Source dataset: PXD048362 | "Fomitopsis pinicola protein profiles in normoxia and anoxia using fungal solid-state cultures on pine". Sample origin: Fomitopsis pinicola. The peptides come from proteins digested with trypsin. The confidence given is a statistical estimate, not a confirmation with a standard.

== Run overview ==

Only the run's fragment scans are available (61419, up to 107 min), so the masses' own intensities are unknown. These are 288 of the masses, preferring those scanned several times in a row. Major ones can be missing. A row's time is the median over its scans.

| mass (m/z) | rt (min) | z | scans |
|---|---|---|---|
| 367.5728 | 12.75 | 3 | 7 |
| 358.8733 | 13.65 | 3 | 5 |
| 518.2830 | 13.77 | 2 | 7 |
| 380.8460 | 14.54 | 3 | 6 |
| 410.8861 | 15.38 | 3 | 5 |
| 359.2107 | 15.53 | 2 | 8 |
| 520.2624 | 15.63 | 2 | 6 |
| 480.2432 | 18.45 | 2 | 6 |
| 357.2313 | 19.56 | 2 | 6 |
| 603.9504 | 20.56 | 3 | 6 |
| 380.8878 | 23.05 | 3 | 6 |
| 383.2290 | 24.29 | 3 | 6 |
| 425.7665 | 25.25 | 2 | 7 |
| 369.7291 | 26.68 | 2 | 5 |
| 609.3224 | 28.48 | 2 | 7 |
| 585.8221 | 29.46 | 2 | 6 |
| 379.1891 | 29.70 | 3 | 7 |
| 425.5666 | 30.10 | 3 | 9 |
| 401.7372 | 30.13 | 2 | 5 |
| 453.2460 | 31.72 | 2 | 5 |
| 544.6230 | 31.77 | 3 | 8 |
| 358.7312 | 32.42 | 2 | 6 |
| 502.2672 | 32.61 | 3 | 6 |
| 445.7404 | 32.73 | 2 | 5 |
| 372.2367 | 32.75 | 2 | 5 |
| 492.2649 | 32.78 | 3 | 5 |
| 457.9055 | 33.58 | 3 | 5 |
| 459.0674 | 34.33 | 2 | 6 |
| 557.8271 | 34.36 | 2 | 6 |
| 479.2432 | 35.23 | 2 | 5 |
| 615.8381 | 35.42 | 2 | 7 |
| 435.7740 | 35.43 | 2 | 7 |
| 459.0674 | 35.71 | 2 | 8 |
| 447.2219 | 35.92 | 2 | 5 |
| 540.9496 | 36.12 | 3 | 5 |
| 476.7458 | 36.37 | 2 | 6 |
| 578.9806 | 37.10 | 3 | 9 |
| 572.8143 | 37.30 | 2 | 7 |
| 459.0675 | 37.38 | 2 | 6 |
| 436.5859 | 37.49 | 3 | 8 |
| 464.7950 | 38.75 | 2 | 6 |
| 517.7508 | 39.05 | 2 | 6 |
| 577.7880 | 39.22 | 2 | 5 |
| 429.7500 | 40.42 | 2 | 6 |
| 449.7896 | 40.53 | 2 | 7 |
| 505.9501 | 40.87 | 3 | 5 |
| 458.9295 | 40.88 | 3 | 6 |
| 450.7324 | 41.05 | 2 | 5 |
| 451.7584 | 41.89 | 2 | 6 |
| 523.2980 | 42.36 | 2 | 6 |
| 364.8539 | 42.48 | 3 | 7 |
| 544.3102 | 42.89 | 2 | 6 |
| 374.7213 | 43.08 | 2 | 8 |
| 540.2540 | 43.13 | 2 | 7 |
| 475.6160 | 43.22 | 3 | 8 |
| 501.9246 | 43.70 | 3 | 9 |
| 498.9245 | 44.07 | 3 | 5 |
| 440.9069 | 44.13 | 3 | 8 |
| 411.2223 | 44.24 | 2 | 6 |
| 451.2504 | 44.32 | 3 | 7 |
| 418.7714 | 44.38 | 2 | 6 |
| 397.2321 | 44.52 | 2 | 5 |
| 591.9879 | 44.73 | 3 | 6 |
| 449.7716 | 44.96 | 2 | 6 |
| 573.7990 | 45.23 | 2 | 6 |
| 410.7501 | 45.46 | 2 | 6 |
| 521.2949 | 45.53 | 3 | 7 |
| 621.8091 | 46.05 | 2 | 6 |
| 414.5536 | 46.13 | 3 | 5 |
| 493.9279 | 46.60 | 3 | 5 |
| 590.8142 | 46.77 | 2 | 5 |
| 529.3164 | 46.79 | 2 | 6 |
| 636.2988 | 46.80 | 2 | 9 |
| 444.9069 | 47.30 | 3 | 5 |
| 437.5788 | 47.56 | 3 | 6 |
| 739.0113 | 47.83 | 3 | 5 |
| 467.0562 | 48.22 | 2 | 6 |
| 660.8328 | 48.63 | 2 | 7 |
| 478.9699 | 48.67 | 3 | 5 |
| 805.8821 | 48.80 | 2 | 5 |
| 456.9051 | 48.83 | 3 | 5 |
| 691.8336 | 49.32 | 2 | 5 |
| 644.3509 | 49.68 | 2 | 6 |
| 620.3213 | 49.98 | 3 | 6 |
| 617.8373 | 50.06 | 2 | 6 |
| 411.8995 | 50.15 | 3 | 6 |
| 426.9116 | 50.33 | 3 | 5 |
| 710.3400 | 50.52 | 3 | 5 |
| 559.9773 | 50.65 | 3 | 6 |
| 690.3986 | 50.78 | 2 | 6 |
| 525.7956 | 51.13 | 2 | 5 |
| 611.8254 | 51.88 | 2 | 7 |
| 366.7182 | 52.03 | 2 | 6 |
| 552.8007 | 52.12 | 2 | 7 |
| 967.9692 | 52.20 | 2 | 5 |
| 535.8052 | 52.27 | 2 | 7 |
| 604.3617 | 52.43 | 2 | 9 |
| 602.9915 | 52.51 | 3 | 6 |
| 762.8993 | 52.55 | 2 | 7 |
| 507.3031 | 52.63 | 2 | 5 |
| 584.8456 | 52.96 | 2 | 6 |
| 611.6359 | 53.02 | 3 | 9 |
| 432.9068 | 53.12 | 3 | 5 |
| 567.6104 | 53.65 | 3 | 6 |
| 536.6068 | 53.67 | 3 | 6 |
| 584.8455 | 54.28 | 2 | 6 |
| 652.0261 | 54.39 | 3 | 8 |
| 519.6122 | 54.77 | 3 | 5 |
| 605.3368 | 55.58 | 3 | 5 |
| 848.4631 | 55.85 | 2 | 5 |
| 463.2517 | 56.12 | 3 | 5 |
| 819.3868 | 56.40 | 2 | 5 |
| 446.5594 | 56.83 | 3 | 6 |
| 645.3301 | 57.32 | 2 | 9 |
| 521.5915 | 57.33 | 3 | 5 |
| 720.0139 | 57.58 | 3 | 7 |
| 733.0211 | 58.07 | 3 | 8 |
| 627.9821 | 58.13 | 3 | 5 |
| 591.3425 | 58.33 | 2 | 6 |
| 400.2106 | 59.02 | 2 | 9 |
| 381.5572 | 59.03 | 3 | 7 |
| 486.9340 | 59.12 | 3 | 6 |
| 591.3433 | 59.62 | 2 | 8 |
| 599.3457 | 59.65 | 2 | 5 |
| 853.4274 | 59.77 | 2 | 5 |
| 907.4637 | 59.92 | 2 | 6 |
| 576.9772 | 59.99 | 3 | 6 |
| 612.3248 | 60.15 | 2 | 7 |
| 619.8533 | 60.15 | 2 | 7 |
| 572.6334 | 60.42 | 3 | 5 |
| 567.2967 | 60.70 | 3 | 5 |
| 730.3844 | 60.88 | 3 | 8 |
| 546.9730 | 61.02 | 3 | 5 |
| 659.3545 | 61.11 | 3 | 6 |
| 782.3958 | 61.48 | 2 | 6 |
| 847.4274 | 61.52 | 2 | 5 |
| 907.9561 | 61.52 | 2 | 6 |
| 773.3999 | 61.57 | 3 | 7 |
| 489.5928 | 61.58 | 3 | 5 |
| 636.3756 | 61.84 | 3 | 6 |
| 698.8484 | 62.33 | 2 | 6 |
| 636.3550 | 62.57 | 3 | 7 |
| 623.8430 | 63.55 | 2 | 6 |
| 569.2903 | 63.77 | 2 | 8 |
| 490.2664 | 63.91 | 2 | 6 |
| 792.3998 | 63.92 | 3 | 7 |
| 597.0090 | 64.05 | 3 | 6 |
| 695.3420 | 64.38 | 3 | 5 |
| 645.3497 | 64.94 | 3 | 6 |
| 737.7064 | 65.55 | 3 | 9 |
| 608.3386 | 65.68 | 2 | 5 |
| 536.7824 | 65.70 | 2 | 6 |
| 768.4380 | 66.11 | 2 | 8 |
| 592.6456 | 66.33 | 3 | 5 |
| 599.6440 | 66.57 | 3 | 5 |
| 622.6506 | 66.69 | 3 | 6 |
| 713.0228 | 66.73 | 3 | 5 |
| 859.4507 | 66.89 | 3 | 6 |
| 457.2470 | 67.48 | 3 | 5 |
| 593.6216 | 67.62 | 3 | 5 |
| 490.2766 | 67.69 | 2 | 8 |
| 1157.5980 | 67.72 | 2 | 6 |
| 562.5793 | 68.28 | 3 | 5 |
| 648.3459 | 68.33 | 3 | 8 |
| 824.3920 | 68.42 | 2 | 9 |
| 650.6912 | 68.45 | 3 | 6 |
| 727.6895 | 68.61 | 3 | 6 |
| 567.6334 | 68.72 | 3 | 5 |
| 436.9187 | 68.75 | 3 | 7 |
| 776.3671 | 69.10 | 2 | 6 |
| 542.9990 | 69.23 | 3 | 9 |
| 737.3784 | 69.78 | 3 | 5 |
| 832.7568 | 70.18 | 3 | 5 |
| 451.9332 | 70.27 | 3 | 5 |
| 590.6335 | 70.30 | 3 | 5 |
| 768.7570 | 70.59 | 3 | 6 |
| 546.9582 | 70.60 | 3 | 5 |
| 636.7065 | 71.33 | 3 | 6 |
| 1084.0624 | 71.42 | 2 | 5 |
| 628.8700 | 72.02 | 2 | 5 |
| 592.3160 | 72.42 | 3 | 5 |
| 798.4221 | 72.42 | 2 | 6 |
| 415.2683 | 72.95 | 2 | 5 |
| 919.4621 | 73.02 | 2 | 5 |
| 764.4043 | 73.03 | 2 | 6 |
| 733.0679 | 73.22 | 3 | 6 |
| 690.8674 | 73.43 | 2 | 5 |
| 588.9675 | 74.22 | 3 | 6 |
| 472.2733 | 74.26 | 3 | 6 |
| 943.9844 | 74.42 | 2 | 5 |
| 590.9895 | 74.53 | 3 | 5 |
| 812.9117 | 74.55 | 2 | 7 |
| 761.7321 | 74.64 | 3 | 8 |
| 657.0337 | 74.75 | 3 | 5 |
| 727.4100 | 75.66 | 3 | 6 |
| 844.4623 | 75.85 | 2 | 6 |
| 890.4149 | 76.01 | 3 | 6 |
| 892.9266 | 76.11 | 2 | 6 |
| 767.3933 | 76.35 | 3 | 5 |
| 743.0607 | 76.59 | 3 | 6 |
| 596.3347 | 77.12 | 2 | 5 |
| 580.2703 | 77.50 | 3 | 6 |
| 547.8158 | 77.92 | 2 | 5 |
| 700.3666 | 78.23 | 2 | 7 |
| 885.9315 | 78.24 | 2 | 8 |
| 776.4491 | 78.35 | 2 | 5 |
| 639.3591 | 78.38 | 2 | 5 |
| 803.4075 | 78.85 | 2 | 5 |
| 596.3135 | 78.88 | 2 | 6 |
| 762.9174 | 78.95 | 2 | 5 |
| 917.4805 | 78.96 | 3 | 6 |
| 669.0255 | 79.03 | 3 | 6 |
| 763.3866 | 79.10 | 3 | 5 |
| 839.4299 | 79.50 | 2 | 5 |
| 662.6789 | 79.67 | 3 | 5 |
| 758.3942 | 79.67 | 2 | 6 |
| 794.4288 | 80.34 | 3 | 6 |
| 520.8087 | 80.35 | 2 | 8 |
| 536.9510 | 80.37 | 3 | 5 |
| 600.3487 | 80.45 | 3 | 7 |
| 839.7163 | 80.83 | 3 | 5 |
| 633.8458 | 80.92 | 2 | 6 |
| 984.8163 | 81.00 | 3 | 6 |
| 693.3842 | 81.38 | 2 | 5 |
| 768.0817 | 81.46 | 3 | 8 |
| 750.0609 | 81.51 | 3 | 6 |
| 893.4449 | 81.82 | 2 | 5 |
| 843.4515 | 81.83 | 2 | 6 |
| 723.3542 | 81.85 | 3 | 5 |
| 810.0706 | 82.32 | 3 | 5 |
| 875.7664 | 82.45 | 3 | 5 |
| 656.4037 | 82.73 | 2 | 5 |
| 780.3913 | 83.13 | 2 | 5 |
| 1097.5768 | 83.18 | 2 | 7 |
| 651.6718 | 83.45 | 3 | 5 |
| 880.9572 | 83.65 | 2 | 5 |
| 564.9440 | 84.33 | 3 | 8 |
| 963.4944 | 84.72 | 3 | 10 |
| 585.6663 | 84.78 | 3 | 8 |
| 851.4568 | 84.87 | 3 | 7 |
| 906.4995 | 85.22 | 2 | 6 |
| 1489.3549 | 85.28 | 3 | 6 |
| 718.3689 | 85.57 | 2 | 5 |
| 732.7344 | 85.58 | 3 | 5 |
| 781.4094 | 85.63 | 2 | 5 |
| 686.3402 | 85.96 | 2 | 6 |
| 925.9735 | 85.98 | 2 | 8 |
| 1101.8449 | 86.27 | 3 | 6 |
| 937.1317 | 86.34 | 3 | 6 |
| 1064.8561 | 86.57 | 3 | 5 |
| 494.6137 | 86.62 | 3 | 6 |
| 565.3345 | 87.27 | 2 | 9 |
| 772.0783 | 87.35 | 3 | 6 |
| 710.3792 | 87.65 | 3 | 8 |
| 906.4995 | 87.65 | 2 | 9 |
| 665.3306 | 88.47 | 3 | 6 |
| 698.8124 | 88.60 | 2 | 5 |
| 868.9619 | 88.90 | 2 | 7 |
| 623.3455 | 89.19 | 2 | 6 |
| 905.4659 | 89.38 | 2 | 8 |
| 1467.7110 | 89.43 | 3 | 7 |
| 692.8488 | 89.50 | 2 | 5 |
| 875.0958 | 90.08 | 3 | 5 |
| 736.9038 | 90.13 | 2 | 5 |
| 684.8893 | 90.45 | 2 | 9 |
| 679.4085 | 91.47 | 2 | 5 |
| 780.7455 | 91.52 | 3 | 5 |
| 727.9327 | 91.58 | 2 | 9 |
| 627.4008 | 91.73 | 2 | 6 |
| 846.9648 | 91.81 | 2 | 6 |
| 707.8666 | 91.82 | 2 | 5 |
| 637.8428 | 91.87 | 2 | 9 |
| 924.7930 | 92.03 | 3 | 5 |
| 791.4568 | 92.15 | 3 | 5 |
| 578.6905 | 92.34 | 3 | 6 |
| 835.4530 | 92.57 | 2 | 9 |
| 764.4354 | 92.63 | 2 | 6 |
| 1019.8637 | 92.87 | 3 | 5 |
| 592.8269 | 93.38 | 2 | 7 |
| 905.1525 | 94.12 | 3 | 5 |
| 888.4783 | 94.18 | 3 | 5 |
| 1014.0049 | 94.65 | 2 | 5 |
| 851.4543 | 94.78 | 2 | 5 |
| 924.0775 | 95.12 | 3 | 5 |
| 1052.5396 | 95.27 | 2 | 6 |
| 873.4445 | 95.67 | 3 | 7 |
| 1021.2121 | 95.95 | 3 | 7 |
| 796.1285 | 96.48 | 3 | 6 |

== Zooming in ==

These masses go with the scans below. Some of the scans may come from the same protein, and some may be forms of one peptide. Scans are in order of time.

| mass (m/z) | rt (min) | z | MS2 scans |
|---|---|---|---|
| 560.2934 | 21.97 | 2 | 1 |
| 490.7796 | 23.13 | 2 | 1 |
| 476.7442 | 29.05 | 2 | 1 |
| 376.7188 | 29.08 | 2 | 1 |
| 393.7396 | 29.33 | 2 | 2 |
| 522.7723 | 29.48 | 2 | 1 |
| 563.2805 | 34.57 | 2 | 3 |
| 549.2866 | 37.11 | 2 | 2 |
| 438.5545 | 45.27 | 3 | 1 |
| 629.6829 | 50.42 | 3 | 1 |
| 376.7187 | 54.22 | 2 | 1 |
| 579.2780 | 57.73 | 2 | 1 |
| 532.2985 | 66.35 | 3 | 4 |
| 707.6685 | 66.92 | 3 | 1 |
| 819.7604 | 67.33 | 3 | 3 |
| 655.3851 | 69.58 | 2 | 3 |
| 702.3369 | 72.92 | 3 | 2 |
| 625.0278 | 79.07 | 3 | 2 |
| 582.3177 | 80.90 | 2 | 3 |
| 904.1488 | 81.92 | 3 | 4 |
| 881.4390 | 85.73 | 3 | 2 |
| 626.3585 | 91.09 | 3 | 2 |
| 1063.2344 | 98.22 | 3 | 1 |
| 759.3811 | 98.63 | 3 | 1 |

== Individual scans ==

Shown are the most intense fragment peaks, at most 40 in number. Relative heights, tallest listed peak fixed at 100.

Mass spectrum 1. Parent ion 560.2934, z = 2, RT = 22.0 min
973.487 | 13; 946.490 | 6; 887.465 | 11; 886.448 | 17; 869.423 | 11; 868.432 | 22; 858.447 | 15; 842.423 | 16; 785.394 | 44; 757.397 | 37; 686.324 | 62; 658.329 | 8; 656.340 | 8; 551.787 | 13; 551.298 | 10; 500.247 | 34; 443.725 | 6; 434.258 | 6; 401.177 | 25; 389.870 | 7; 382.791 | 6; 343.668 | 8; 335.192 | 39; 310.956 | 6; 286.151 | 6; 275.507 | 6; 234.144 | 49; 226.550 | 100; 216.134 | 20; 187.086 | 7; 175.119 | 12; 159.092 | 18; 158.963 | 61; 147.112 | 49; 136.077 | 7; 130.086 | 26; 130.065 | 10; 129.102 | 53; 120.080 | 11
Explained peaks: 147.112 y1; 234.144 y2; 335.192 y3; 434.258 y4; 286.151 b2; 401.177 b3; 500.247 b4; 686.324 b5; 343.668 b5++; 785.394 b6; 886.448 b7; 443.725 b7++; 129.102 y1-H2O; 130.086 y1-NH3; 216.134 y2-H2O; 868.432 b7-H2O; 869.423 b7-NH3; 658.329 a5; 757.397 a6; 858.447 a7; 551.787 precursor-NH3++; 159.092 W immonium
Sequence: REDVWVTSK (prob. 0.99)
From: NADP-dependent oxidoreductase domain-containing protein (FOMPIDRAFT_1023202, S8FJB3, Fomitopsis schrenkii)

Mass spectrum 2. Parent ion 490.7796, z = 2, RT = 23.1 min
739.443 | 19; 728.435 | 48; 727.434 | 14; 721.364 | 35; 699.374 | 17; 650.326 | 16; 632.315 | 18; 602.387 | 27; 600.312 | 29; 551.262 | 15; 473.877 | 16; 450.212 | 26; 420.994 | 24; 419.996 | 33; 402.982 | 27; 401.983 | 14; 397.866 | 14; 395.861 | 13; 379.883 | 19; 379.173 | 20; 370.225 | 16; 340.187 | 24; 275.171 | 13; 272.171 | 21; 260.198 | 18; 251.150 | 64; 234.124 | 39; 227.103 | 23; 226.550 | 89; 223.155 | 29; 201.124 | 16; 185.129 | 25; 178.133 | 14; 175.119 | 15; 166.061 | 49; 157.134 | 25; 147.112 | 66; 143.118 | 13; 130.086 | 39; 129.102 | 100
Explained peaks: 147.112 y1; 260.198 y2; 602.387 y6; 739.443 y7; 370.225 y7++; 379.173 b3; 450.212 b4; 551.262 b5; 650.326 b6; 721.364 b7; 129.102 y1-H2O; 130.086 y1-NH3; 632.315 b6-H2O
Sequence: (ac)-AQHATVALK (prob. 0.99)
From: NADP-dependent oxidoreductase domain-containing protein (FOMPIDRAFT_1023202, S8FJB3, Fomitopsis schrenkii)

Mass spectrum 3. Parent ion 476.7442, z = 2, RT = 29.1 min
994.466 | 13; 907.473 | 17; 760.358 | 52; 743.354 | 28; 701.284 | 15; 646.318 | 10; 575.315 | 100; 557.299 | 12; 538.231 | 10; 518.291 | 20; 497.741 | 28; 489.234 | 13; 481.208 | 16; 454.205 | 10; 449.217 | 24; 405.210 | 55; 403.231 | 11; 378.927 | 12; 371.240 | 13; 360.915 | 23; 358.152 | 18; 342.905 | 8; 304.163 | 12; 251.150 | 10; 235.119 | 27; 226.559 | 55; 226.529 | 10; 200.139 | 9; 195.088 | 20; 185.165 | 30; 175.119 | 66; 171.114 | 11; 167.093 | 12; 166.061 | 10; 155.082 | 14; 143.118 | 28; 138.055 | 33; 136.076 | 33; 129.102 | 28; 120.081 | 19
Explained peaks: none made
Sequence: no reliable match

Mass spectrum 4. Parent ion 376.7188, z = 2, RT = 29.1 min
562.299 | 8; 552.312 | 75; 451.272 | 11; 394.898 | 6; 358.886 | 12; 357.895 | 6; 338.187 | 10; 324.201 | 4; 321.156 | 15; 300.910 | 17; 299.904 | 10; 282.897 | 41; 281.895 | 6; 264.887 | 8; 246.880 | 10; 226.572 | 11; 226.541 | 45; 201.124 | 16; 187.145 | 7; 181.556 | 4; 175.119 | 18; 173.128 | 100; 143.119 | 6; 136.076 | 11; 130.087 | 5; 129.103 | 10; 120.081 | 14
Explained peaks: none made
Sequence: none found

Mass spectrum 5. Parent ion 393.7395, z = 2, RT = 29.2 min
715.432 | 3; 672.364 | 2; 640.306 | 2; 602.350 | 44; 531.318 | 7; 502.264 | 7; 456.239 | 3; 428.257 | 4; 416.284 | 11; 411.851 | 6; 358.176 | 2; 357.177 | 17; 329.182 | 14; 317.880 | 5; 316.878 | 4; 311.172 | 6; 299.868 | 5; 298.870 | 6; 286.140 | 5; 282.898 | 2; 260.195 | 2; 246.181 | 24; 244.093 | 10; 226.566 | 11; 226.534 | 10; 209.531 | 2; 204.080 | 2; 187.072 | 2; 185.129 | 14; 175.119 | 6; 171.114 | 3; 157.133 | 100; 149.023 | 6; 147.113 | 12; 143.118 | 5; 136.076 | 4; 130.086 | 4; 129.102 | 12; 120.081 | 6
Explained peaks: 147.113 y1; 246.181 y2; 416.284 y4; 531.318 y5; 602.350 y6; 715.432 y7; 185.129 b2; 129.102 y1-H2O; 130.086 y1-NH3; 157.133 a2; 143.118 int GL-CO; 171.114 int GL; 187.072 int AD; 244.093 int ADG; 286.140 int DGL; 357.177 int IADG
Sequence: AIADGLVK (prob. 0.45); AIADGIVK (prob. 0.45)
Leucine and isoleucine cannot be told apart here.
From: NADP-dependent oxidoreductase domain-containing protein (FOMPIDRAFT_1023202, S8FJB3, Fomitopsis schrenkii)

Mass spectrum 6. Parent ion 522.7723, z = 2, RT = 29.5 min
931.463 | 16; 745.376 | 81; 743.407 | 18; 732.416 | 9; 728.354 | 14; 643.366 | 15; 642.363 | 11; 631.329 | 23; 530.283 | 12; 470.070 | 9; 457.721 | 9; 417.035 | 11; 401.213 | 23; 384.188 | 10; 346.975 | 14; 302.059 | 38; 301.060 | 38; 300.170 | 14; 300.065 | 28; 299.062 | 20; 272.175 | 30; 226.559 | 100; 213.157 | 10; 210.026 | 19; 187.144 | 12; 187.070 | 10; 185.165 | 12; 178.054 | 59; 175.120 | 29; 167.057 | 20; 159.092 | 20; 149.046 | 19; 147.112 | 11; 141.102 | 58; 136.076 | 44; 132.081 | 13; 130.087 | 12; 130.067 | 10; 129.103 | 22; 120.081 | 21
Explained peaks: 175.120 y1; 530.283 y4; 631.329 y5; 745.376 y6; 931.463 y7; 300.170 b2; 728.354 y6-NH3; 457.721 y7-NH3++; 272.175 a2; 120.081 F immonium; 159.092 W immonium
Sequence: LWNTFHAR (prob. 0.99)
From: NADP-dependent oxidoreductase domain-containing protein (FOMPIDRAFT_1023202, S8FJB3, Fomitopsis schrenkii)

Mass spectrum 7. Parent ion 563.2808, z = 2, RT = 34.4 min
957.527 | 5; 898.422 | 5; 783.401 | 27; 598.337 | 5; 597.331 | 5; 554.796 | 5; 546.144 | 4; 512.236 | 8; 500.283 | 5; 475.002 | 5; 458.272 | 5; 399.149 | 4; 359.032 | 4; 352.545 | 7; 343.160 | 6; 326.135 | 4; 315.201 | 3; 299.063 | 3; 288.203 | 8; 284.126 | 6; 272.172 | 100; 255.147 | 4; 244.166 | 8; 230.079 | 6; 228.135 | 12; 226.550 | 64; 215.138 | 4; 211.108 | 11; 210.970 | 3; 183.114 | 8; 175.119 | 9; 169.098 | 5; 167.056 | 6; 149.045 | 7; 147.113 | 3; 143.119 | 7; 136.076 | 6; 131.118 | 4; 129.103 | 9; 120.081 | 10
Explained peaks: 175.119 y1; 272.172 y2; 500.283 y4; 783.401 y7; 898.422 y8; 228.135 b2; 343.160 b3; 255.147 y2-NH3; 211.108 b2-NH3; 326.135 b3-NH3; 169.098 int PA; 230.079 int ND; 284.126 int DPA; 399.149 int DPAD; 512.236 int PADID
Sequence: LNDPADIDPR (prob. 0.99)
From: NADP-dependent oxidoreductase domain-containing protein (FOMPIDRAFT_1023202, S8FJB3, Fomitopsis schrenkii)

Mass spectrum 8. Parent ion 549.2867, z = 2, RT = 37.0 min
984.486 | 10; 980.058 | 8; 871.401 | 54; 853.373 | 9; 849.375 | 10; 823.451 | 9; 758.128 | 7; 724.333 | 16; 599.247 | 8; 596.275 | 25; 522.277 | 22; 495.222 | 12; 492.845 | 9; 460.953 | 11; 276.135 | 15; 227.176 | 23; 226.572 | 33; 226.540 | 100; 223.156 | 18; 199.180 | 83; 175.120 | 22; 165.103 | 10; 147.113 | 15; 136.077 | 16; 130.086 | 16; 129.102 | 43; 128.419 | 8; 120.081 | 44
Explained peaks: 147.113 y1; 495.222 y4; 596.275 y5; 724.333 y6; 871.401 y7; 984.486 y8; 227.176 b2; 129.102 y1-H2O; 130.086 y1-NH3; 199.180 a2; 276.135 int FQ; 120.081 F immonium
Sequence: LIFQTC(cam)TSK (prob. 0.99)
From: 26S proteasome regulatory subunit 6B homolog (FOMPIDRAFT_1021221, S8EQ68, Fomitopsis schrenkii)

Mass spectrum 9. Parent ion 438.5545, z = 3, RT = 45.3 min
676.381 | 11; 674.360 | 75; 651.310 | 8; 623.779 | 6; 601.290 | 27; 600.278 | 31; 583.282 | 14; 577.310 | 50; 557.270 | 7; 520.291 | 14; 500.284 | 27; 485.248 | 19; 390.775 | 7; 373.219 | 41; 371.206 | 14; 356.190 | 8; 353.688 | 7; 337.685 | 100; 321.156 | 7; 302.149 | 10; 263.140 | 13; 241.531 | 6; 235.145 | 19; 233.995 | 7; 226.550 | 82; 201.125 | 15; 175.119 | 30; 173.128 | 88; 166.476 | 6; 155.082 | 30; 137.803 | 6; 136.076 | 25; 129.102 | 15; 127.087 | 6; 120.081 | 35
Explained peaks: 175.119 y1; 485.248 y3; 600.278 y4; 371.206 b3; 601.290 b5; 321.156 y2-NH3; 120.081 b2-NH3++; 583.282 b5-H2O; 136.076 Y immonium
Sequence: RVDETLDFYR (prob. 0.99)
From: 26S proteasome regulatory subunit 6B homolog (FOMPIDRAFT_1021221, S8EQ68, Fomitopsis schrenkii)

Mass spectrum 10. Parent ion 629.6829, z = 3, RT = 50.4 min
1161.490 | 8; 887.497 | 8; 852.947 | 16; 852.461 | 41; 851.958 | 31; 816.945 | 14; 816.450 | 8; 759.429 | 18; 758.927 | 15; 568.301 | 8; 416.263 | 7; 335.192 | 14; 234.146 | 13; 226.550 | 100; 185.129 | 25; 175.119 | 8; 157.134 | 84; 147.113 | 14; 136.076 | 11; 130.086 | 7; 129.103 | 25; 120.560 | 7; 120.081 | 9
Explained peaks: 147.113 y1; 234.146 y2; 335.192 y3; 758.927 y13++; 816.450 y14++; 851.958 y15++; 185.129 b2; 129.103 y1-H2O; 130.086 y1-NH3; 157.134 a2; 759.429 y13++ 13C; 816.945 y14++ 13C; 852.461 y15++ 13C
Sequence: AIADGLVKREDVWVTSK (prob. 0.45); AIADGIVKREDVWVTSK (prob. 0.45)
Leucine and isoleucine cannot be told apart here.
From: NADP-dependent oxidoreductase domain-containing protein (FOMPIDRAFT_1023202, S8FJB3, Fomitopsis schrenkii)

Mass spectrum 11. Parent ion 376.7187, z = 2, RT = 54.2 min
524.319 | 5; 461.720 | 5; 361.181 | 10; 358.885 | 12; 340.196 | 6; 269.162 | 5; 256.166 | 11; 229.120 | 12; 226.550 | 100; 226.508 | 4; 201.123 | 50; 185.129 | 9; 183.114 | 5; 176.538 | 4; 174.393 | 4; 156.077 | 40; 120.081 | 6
Explained peaks: none made
Sequence: not identified

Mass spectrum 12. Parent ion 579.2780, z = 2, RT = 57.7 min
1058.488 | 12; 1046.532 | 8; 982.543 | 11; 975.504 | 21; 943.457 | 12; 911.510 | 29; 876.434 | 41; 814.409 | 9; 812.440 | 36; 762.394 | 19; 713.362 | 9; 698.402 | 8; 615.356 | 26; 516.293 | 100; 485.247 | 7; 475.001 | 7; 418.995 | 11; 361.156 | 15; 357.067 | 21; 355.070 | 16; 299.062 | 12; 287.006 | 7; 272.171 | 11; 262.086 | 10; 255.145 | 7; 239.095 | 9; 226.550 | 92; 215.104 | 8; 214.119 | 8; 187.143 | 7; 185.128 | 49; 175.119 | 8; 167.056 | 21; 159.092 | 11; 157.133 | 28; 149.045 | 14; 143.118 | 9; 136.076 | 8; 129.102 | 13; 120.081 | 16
Relative to scan 9, the neutral mass is about 156.10 Da lighter. The peaks in common include that scan's y1 and y3. Shifted by that mass: that scan's b3 to 215.104 (b2 here).
Explained peaks: 175.119 y1; 485.247 y3; 713.362 y5; 814.409 y6; 943.457 y7; 1058.488 y8; 215.104 b2; 120.081 F immonium; 136.076 Y immonium
Sequence: VDETLDFYR (prob. 0.90)
From: 26S proteasome regulatory subunit 6B homolog (FOMPIDRAFT_1021221, S8EQ68, Fomitopsis schrenkii)

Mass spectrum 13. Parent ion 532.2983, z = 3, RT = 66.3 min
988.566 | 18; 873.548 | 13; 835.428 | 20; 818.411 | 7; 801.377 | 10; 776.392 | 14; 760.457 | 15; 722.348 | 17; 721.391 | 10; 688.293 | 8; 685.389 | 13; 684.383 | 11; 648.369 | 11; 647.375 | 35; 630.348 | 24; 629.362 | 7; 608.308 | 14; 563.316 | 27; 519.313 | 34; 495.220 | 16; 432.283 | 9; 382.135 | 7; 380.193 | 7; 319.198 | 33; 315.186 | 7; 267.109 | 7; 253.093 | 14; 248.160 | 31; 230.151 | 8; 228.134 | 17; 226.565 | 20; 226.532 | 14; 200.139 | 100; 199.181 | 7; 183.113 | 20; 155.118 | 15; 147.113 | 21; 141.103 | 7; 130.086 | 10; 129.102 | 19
Explained peaks: 147.113 y1; 248.160 y2; 319.198 y3; 432.283 y4; 519.313 y5; 647.375 y6; 760.457 y7; 873.548 y8; 988.566 y9; 563.316 y10++; 684.383 y12++; 228.134 b2; 722.348 b6; 835.428 b7; 129.102 y1-H2O; 130.086 y1-NH3; 230.151 y2-H2O; 629.362 y6-H2O; 630.348 y6-NH3; 315.186 y6-H2O++; 818.411 b7-NH3; 200.139 a2; 253.093 int HD; 267.109 int EH; 380.193 int LEH; 382.135 int EHD; 495.220 int LEHD
Sequence: NLLEHDLIQSIATK (prob. 0.99)
From: NADP-dependent oxidoreductase domain-containing protein (FOMPIDRAFT_1023202, S8FJB3, Fomitopsis schrenkii)

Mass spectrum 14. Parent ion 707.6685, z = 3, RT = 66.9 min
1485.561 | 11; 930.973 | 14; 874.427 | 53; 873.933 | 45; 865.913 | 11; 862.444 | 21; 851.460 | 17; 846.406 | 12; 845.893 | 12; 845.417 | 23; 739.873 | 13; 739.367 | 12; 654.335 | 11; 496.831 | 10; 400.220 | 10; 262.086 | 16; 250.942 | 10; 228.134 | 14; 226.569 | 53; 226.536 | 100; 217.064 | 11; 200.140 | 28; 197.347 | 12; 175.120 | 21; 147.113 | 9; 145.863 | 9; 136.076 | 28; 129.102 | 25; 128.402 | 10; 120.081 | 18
Explained peaks: 175.120 y1; 739.367 y12++; 845.417 y14++; 873.933 y15++; 262.086 b2; 136.076 Y immonium; 739.873 y12++ 13C; 874.427 y15++ 13C
Sequence: M(ox)NLGPDVDLEDYVSRPER (prob. 0.90)
From: 26S proteasome regulatory subunit 6B homolog (FOMPIDRAFT_1021221, S8EQ68, Fomitopsis schrenkii)

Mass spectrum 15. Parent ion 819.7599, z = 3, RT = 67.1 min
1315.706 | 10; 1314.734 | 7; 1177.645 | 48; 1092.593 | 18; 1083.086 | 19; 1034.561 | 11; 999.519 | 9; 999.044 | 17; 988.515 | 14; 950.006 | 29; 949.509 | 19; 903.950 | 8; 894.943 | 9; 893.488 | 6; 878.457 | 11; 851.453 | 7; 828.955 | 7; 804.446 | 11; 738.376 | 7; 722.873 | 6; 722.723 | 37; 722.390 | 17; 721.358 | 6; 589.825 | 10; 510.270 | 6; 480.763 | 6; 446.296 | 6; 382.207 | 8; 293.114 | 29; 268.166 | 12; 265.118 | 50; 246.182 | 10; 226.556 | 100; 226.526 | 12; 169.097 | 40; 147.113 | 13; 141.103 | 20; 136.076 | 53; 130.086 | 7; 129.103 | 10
Explained peaks: 147.113 y1; 246.182 y2; 446.296 y4; 804.446 y7; 1177.645 y10; 949.509 y16++; 999.044 y17++; 1034.561 y18++; 1083.086 y19++; 722.390 y19+++; 293.114 b2; 129.103 y1-H2O; 130.086 y1-NH3; 265.118 a2; 141.103 int PA-CO; 169.097 int PA; 268.166 int PAV; 382.207 int PAVN; 510.270 int PAVNQ; 136.076 Y immonium; 722.723 y19+++ 13C; 950.006 y16++ 13C
Sequence: YEPAVNQVELHPYLTQESLVK (prob. 0.90)
From: NADP-dependent oxidoreductase domain-containing protein (FOMPIDRAFT_1023202, S8FJB3, Fomitopsis schrenkii)

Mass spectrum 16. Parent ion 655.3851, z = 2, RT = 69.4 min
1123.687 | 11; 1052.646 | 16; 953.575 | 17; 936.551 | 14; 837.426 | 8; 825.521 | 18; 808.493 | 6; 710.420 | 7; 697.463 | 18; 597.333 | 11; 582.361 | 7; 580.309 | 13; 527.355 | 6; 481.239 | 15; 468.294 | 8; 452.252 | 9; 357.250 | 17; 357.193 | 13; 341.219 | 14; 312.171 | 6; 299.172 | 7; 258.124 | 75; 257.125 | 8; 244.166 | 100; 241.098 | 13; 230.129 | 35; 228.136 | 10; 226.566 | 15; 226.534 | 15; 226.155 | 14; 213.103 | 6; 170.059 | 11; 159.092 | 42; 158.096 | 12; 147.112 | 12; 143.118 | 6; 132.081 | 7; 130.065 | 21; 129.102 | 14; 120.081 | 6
Explained peaks: 147.112 y1; 244.166 y2; 357.250 y3; 527.355 y5; 697.463 y7; 825.521 y8; 953.575 y9; 1052.646 y10; 1123.687 y11; 258.124 b2; 357.193 b3; 129.102 y1-H2O; 226.155 y2-H2O; 808.493 y8-NH3; 936.551 y9-NH3; 837.426 b8-NH3; 230.129 a2; 228.136 int VQ; 257.125 int QQ; 299.172 int AVQ; 341.219 int GLAV; 159.092 W immonium
Sequence: WAVQQGLAVIPK (prob. 0.99)
From: NADP-dependent oxidoreductase domain-containing protein (FOMPIDRAFT_1023202, S8FJB3, Fomitopsis schrenkii)

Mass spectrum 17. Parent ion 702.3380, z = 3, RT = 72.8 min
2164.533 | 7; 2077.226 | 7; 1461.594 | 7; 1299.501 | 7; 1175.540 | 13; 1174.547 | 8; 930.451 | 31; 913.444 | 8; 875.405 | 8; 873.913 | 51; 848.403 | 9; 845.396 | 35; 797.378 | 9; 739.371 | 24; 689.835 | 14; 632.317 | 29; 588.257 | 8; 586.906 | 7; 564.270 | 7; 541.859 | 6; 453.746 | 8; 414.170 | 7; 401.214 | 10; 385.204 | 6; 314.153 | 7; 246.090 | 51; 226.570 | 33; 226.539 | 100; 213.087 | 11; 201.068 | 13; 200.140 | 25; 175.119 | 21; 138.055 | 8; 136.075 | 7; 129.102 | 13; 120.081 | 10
Compared with scan 14, this peptide measures about 15.99 Da lighter. The peaks in common include that scan's y1, y12++ and y15++. Moved by the same mass: scan 14's b2 to 246.090.
Explained peaks: 175.119 y1; 401.214 y3; 453.746 y7++; 632.317 y10++; 689.835 y11++; 739.371 y12++; 845.396 y14++; 873.913 y15++; 930.451 y16++; 246.090 b2; 213.087 int PD; 136.075 Y immonium
Sequence: MNLGPDVDLEDYVSRPER (prob. 0.99)
From: 26S proteasome regulatory subunit 6B homolog (FOMPIDRAFT_1021221, S8EQ68, Fomitopsis schrenkii)

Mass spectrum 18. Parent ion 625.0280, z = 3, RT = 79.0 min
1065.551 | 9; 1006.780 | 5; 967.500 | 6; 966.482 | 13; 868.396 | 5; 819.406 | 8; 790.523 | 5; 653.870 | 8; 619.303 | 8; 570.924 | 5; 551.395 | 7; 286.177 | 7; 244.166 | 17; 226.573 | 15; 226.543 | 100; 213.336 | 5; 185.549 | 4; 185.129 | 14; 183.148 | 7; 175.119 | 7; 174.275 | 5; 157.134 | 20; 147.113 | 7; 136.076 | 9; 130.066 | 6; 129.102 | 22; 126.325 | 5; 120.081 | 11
Explained peaks: none made
Sequence: no peptide assigned

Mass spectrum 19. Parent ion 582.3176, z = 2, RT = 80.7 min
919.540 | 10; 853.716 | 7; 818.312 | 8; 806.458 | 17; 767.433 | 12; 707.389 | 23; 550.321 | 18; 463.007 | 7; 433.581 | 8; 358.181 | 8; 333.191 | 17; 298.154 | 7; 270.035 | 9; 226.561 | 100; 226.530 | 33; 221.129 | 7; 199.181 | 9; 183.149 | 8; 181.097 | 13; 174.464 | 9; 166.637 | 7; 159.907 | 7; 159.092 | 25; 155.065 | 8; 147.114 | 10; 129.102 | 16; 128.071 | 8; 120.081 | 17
Explained peaks: 147.114 y1; 333.191 y2; 707.389 y6; 806.458 y7; 919.540 y8; 358.181 b3; 129.102 y1-H2O; 181.097 b2-CH4SO; 550.321 precursor-CH4SO++; 120.081 F immonium; 159.092 W immonium
Sequence: M(ox)PLVGFGLWK (prob. 0.99)
From: NADP-dependent oxidoreductase domain-containing protein (FOMPIDRAFT_1023202, S8FJB3, Fomitopsis schrenkii)

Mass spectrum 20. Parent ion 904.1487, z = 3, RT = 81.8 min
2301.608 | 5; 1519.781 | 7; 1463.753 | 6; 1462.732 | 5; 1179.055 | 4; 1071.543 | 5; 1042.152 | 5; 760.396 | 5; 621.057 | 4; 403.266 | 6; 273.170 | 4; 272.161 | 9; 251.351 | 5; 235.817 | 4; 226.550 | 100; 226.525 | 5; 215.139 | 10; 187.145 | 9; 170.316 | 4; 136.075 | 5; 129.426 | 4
Explained peaks: 403.266 y4; 1519.781 y15; 760.396 y15++; 1071.543 y21++; 215.139 b2; 272.161 b3; 187.145 a2; 136.075 Y immonium
Sequence: TLGIAITAYSSLGPQSYVELGADKGAK (prob. 0.60)
From: NADP-dependent oxidoreductase domain-containing protein (FOMPIDRAFT_1023202, S8FJB3, Fomitopsis schrenkii), if the peptide is right

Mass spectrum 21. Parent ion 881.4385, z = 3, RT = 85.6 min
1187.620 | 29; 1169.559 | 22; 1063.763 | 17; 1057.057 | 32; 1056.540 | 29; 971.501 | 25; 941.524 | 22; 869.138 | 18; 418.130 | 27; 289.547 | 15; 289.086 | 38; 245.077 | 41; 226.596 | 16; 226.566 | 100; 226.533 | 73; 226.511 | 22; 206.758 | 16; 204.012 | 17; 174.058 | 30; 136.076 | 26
Explained peaks: 971.501 y16++; 1056.540 y18++; 174.058 b1; 289.086 b2; 418.130 b3
Sequence: (ac)-MDEIGIEIQKQEPTFEHVVTEK (prob. 0.60)
From: 26S proteasome regulatory subunit 6B homolog (FOMPIDRAFT_1021221, S8EQ68, Fomitopsis schrenkii), if the peptide is right

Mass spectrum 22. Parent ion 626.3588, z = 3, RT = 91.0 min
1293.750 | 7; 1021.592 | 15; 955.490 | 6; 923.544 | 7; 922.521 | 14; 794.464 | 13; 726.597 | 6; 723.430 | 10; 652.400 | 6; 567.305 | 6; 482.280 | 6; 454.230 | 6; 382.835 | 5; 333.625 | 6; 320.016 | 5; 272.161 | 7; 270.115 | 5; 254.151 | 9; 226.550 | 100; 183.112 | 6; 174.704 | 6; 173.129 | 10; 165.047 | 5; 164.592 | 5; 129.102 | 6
Explained peaks: 482.280 y4; 723.430 y7; 794.464 y8; 922.521 y9; 1021.592 y10; 272.161 b3; 183.112 b2-H2O; 254.151 b3-H2O; 454.230 b5-H2O; 173.129 a2
Sequence: LSAAEIASIVQAAGLHAVR (prob. 0.90)
From: 26S proteasome regulatory subunit 6B homolog (FOMPIDRAFT_1021221, S8EQ68, Fomitopsis schrenkii)

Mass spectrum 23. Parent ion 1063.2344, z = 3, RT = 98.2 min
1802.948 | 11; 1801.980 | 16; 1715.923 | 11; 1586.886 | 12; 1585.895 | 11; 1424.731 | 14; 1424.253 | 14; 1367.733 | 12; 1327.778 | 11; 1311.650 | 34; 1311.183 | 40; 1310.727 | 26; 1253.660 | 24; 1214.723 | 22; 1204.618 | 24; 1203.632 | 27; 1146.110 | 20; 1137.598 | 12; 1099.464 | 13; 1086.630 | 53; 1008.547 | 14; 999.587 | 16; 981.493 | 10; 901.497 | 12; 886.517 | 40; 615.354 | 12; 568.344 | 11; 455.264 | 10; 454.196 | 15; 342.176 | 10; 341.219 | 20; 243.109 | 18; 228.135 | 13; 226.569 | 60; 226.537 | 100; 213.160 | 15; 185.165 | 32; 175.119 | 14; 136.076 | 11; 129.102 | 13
Explained peaks: 175.119 y1; 615.354 y5; 886.517 y8; 999.587 y9; 1086.630 y10; 1214.723 y11; 1585.895 y14; 1801.980 y16; 901.497 y16++; 1008.547 y18++; 1146.110 y20++; 1203.632 y21++; 1424.253 y25++; 213.160 b2; 341.219 b3; 455.264 b4; 568.344 b5; 1137.598 y20-NH3++; 185.165 a2; 228.135 int VQ; 243.109 int QN; 342.176 int VQN; 1586.886 y14 13C
Sequence: LVQNLDVDQFTLSEEELKSISALNVNLR (prob. 0.99)
From: NADP-dependent oxidoreductase domain-containing protein (FOMPIDRAFT_1023202, S8FJB3, Fomitopsis schrenkii)

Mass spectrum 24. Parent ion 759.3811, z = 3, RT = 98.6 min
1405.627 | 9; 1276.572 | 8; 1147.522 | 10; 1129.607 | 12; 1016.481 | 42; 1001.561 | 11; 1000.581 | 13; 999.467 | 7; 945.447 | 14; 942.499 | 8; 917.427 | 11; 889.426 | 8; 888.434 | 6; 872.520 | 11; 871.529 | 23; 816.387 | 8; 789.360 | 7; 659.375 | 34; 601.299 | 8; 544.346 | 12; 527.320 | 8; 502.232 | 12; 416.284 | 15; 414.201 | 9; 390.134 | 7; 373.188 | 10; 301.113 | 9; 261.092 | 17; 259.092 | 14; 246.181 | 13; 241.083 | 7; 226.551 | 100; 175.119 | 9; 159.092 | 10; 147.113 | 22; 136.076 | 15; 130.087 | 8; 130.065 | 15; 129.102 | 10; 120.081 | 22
Explained peaks: 147.113 y1; 246.181 y2; 416.284 y4; 544.346 y5; 659.375 y6; 871.529 y8; 1000.581 y9; 1129.607 y10; 601.299 b5; 888.434 b7; 945.447 b8; 1016.481 b9; 1147.522 b10; 1276.572 b11; 1405.627 b12; 129.102 y1-H2O; 130.087 y1-NH3; 527.320 y5-NH3; 999.467 b9-NH3; 241.083 int EE-H2O; 259.092 int EE; 261.092 int ME; 301.113 int DQG; 373.188 int PFQ; 390.134 int MEE; 414.201 int DQGL; 502.232 int PFQE; 789.360 int PFQETW; 120.081 F immonium; 159.092 W immonium
Sequence: VPFQETWGAMEELVDQGLVK (prob. 0.99)
From: NADP-dependent oxidoreductase domain-containing protein (FOMPIDRAFT_1023202, S8FJB3, Fomitopsis schrenkii)

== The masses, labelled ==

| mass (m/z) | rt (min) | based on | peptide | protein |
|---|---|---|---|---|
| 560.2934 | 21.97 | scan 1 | REDVWVTSK | NADP-dependent oxidoreductase domain-containing protein (S8FJB3) |
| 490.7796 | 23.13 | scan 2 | (ac)-AQHATVALK | NADP-dependent oxidoreductase domain-containing protein (S8FJB3) |
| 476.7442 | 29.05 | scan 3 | unassigned | - |
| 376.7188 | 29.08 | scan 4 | unassigned | - |
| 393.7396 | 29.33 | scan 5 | AIADGLVK (I or L uncertain) | NADP-dependent oxidoreductase domain-containing protein (S8FJB3) |
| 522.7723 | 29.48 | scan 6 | LWNTFHAR | NADP-dependent oxidoreductase domain-containing protein (S8FJB3) |
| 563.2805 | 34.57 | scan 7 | LNDPADIDPR | NADP-dependent oxidoreductase domain-containing protein (S8FJB3) |
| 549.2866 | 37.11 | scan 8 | LIFQTC(cam)TSK | 26S proteasome regulatory subunit 6B homolog (S8EQ68) |
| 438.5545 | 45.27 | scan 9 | RVDETLDFYR | 26S proteasome regulatory subunit 6B homolog (S8EQ68) |
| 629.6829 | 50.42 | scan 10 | AIADGLVKREDVWVTSK (I or L uncertain) | NADP-dependent oxidoreductase domain-containing protein (S8FJB3) |
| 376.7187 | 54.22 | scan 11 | unassigned | - |
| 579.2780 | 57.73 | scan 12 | VDETLDFYR | 26S proteasome regulatory subunit 6B homolog (S8EQ68) |
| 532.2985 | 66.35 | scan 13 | NLLEHDLIQSIATK | NADP-dependent oxidoreductase domain-containing protein (S8FJB3) |
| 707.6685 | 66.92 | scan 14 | M(ox)NLGPDVDLEDYVSRPER | 26S proteasome regulatory subunit 6B homolog (S8EQ68) |
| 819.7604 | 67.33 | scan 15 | YEPAVNQVELHPYLTQESLVK | NADP-dependent oxidoreductase domain-containing protein (S8FJB3) |
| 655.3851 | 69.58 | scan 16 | WAVQQGLAVIPK | NADP-dependent oxidoreductase domain-containing protein (S8FJB3) |
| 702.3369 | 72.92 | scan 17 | MNLGPDVDLEDYVSRPER | 26S proteasome regulatory subunit 6B homolog (S8EQ68) |
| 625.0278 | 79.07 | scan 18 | unassigned | - |
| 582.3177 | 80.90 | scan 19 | M(ox)PLVGFGLWK | NADP-dependent oxidoreductase domain-containing protein (S8FJB3) |
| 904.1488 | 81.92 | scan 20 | TLGIAITAYSSLGPQSYVELGADKGAK (uncertain) | NADP-dependent oxidoreductase domain-containing protein (S8FJB3), if the peptide is right |
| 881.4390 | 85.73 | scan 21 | (ac)-MDEIGIEIQKQEPTFEHVVTEK (uncertain) | 26S proteasome regulatory subunit 6B homolog (S8EQ68), if the peptide is right |
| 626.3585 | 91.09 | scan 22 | LSAAEIASIVQAAGLHAVR | 26S proteasome regulatory subunit 6B homolog (S8EQ68) |
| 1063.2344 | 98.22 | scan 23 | LVQNLDVDQFTLSEEELKSISALNVNLR | NADP-dependent oxidoreductase domain-containing protein (S8FJB3) |
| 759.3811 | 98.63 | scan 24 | VPFQETWGAMEELVDQGLVK | NADP-dependent oxidoreductase domain-containing protein (S8FJB3) |

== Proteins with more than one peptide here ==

- Scans 1, 2, 5, 6, 7, 10, 13, 15, 16, 19, 23 and 24: 12 peptides of NADP-dependent oxidoreductase domain-containing protein (FOMPIDRAFT_1023202, S8FJB3, Fomitopsis schrenkii). These scans cover residues 2-10, 16-25, 65-89, 144-163, 184-204, 235-248, 260-271 and 278-315 of its 320 residues. Scan 20 may belong here too.
- Scans 8, 9, 12, 14, 17 and 22: 5 peptides of 26S proteasome regulatory subunit 6B homolog (FOMPIDRAFT_1021221, S8EQ68, Fomitopsis schrenkii). These scans cover residues 337-382 and 403-412 of its 412 residues. Scan 21 may belong here too.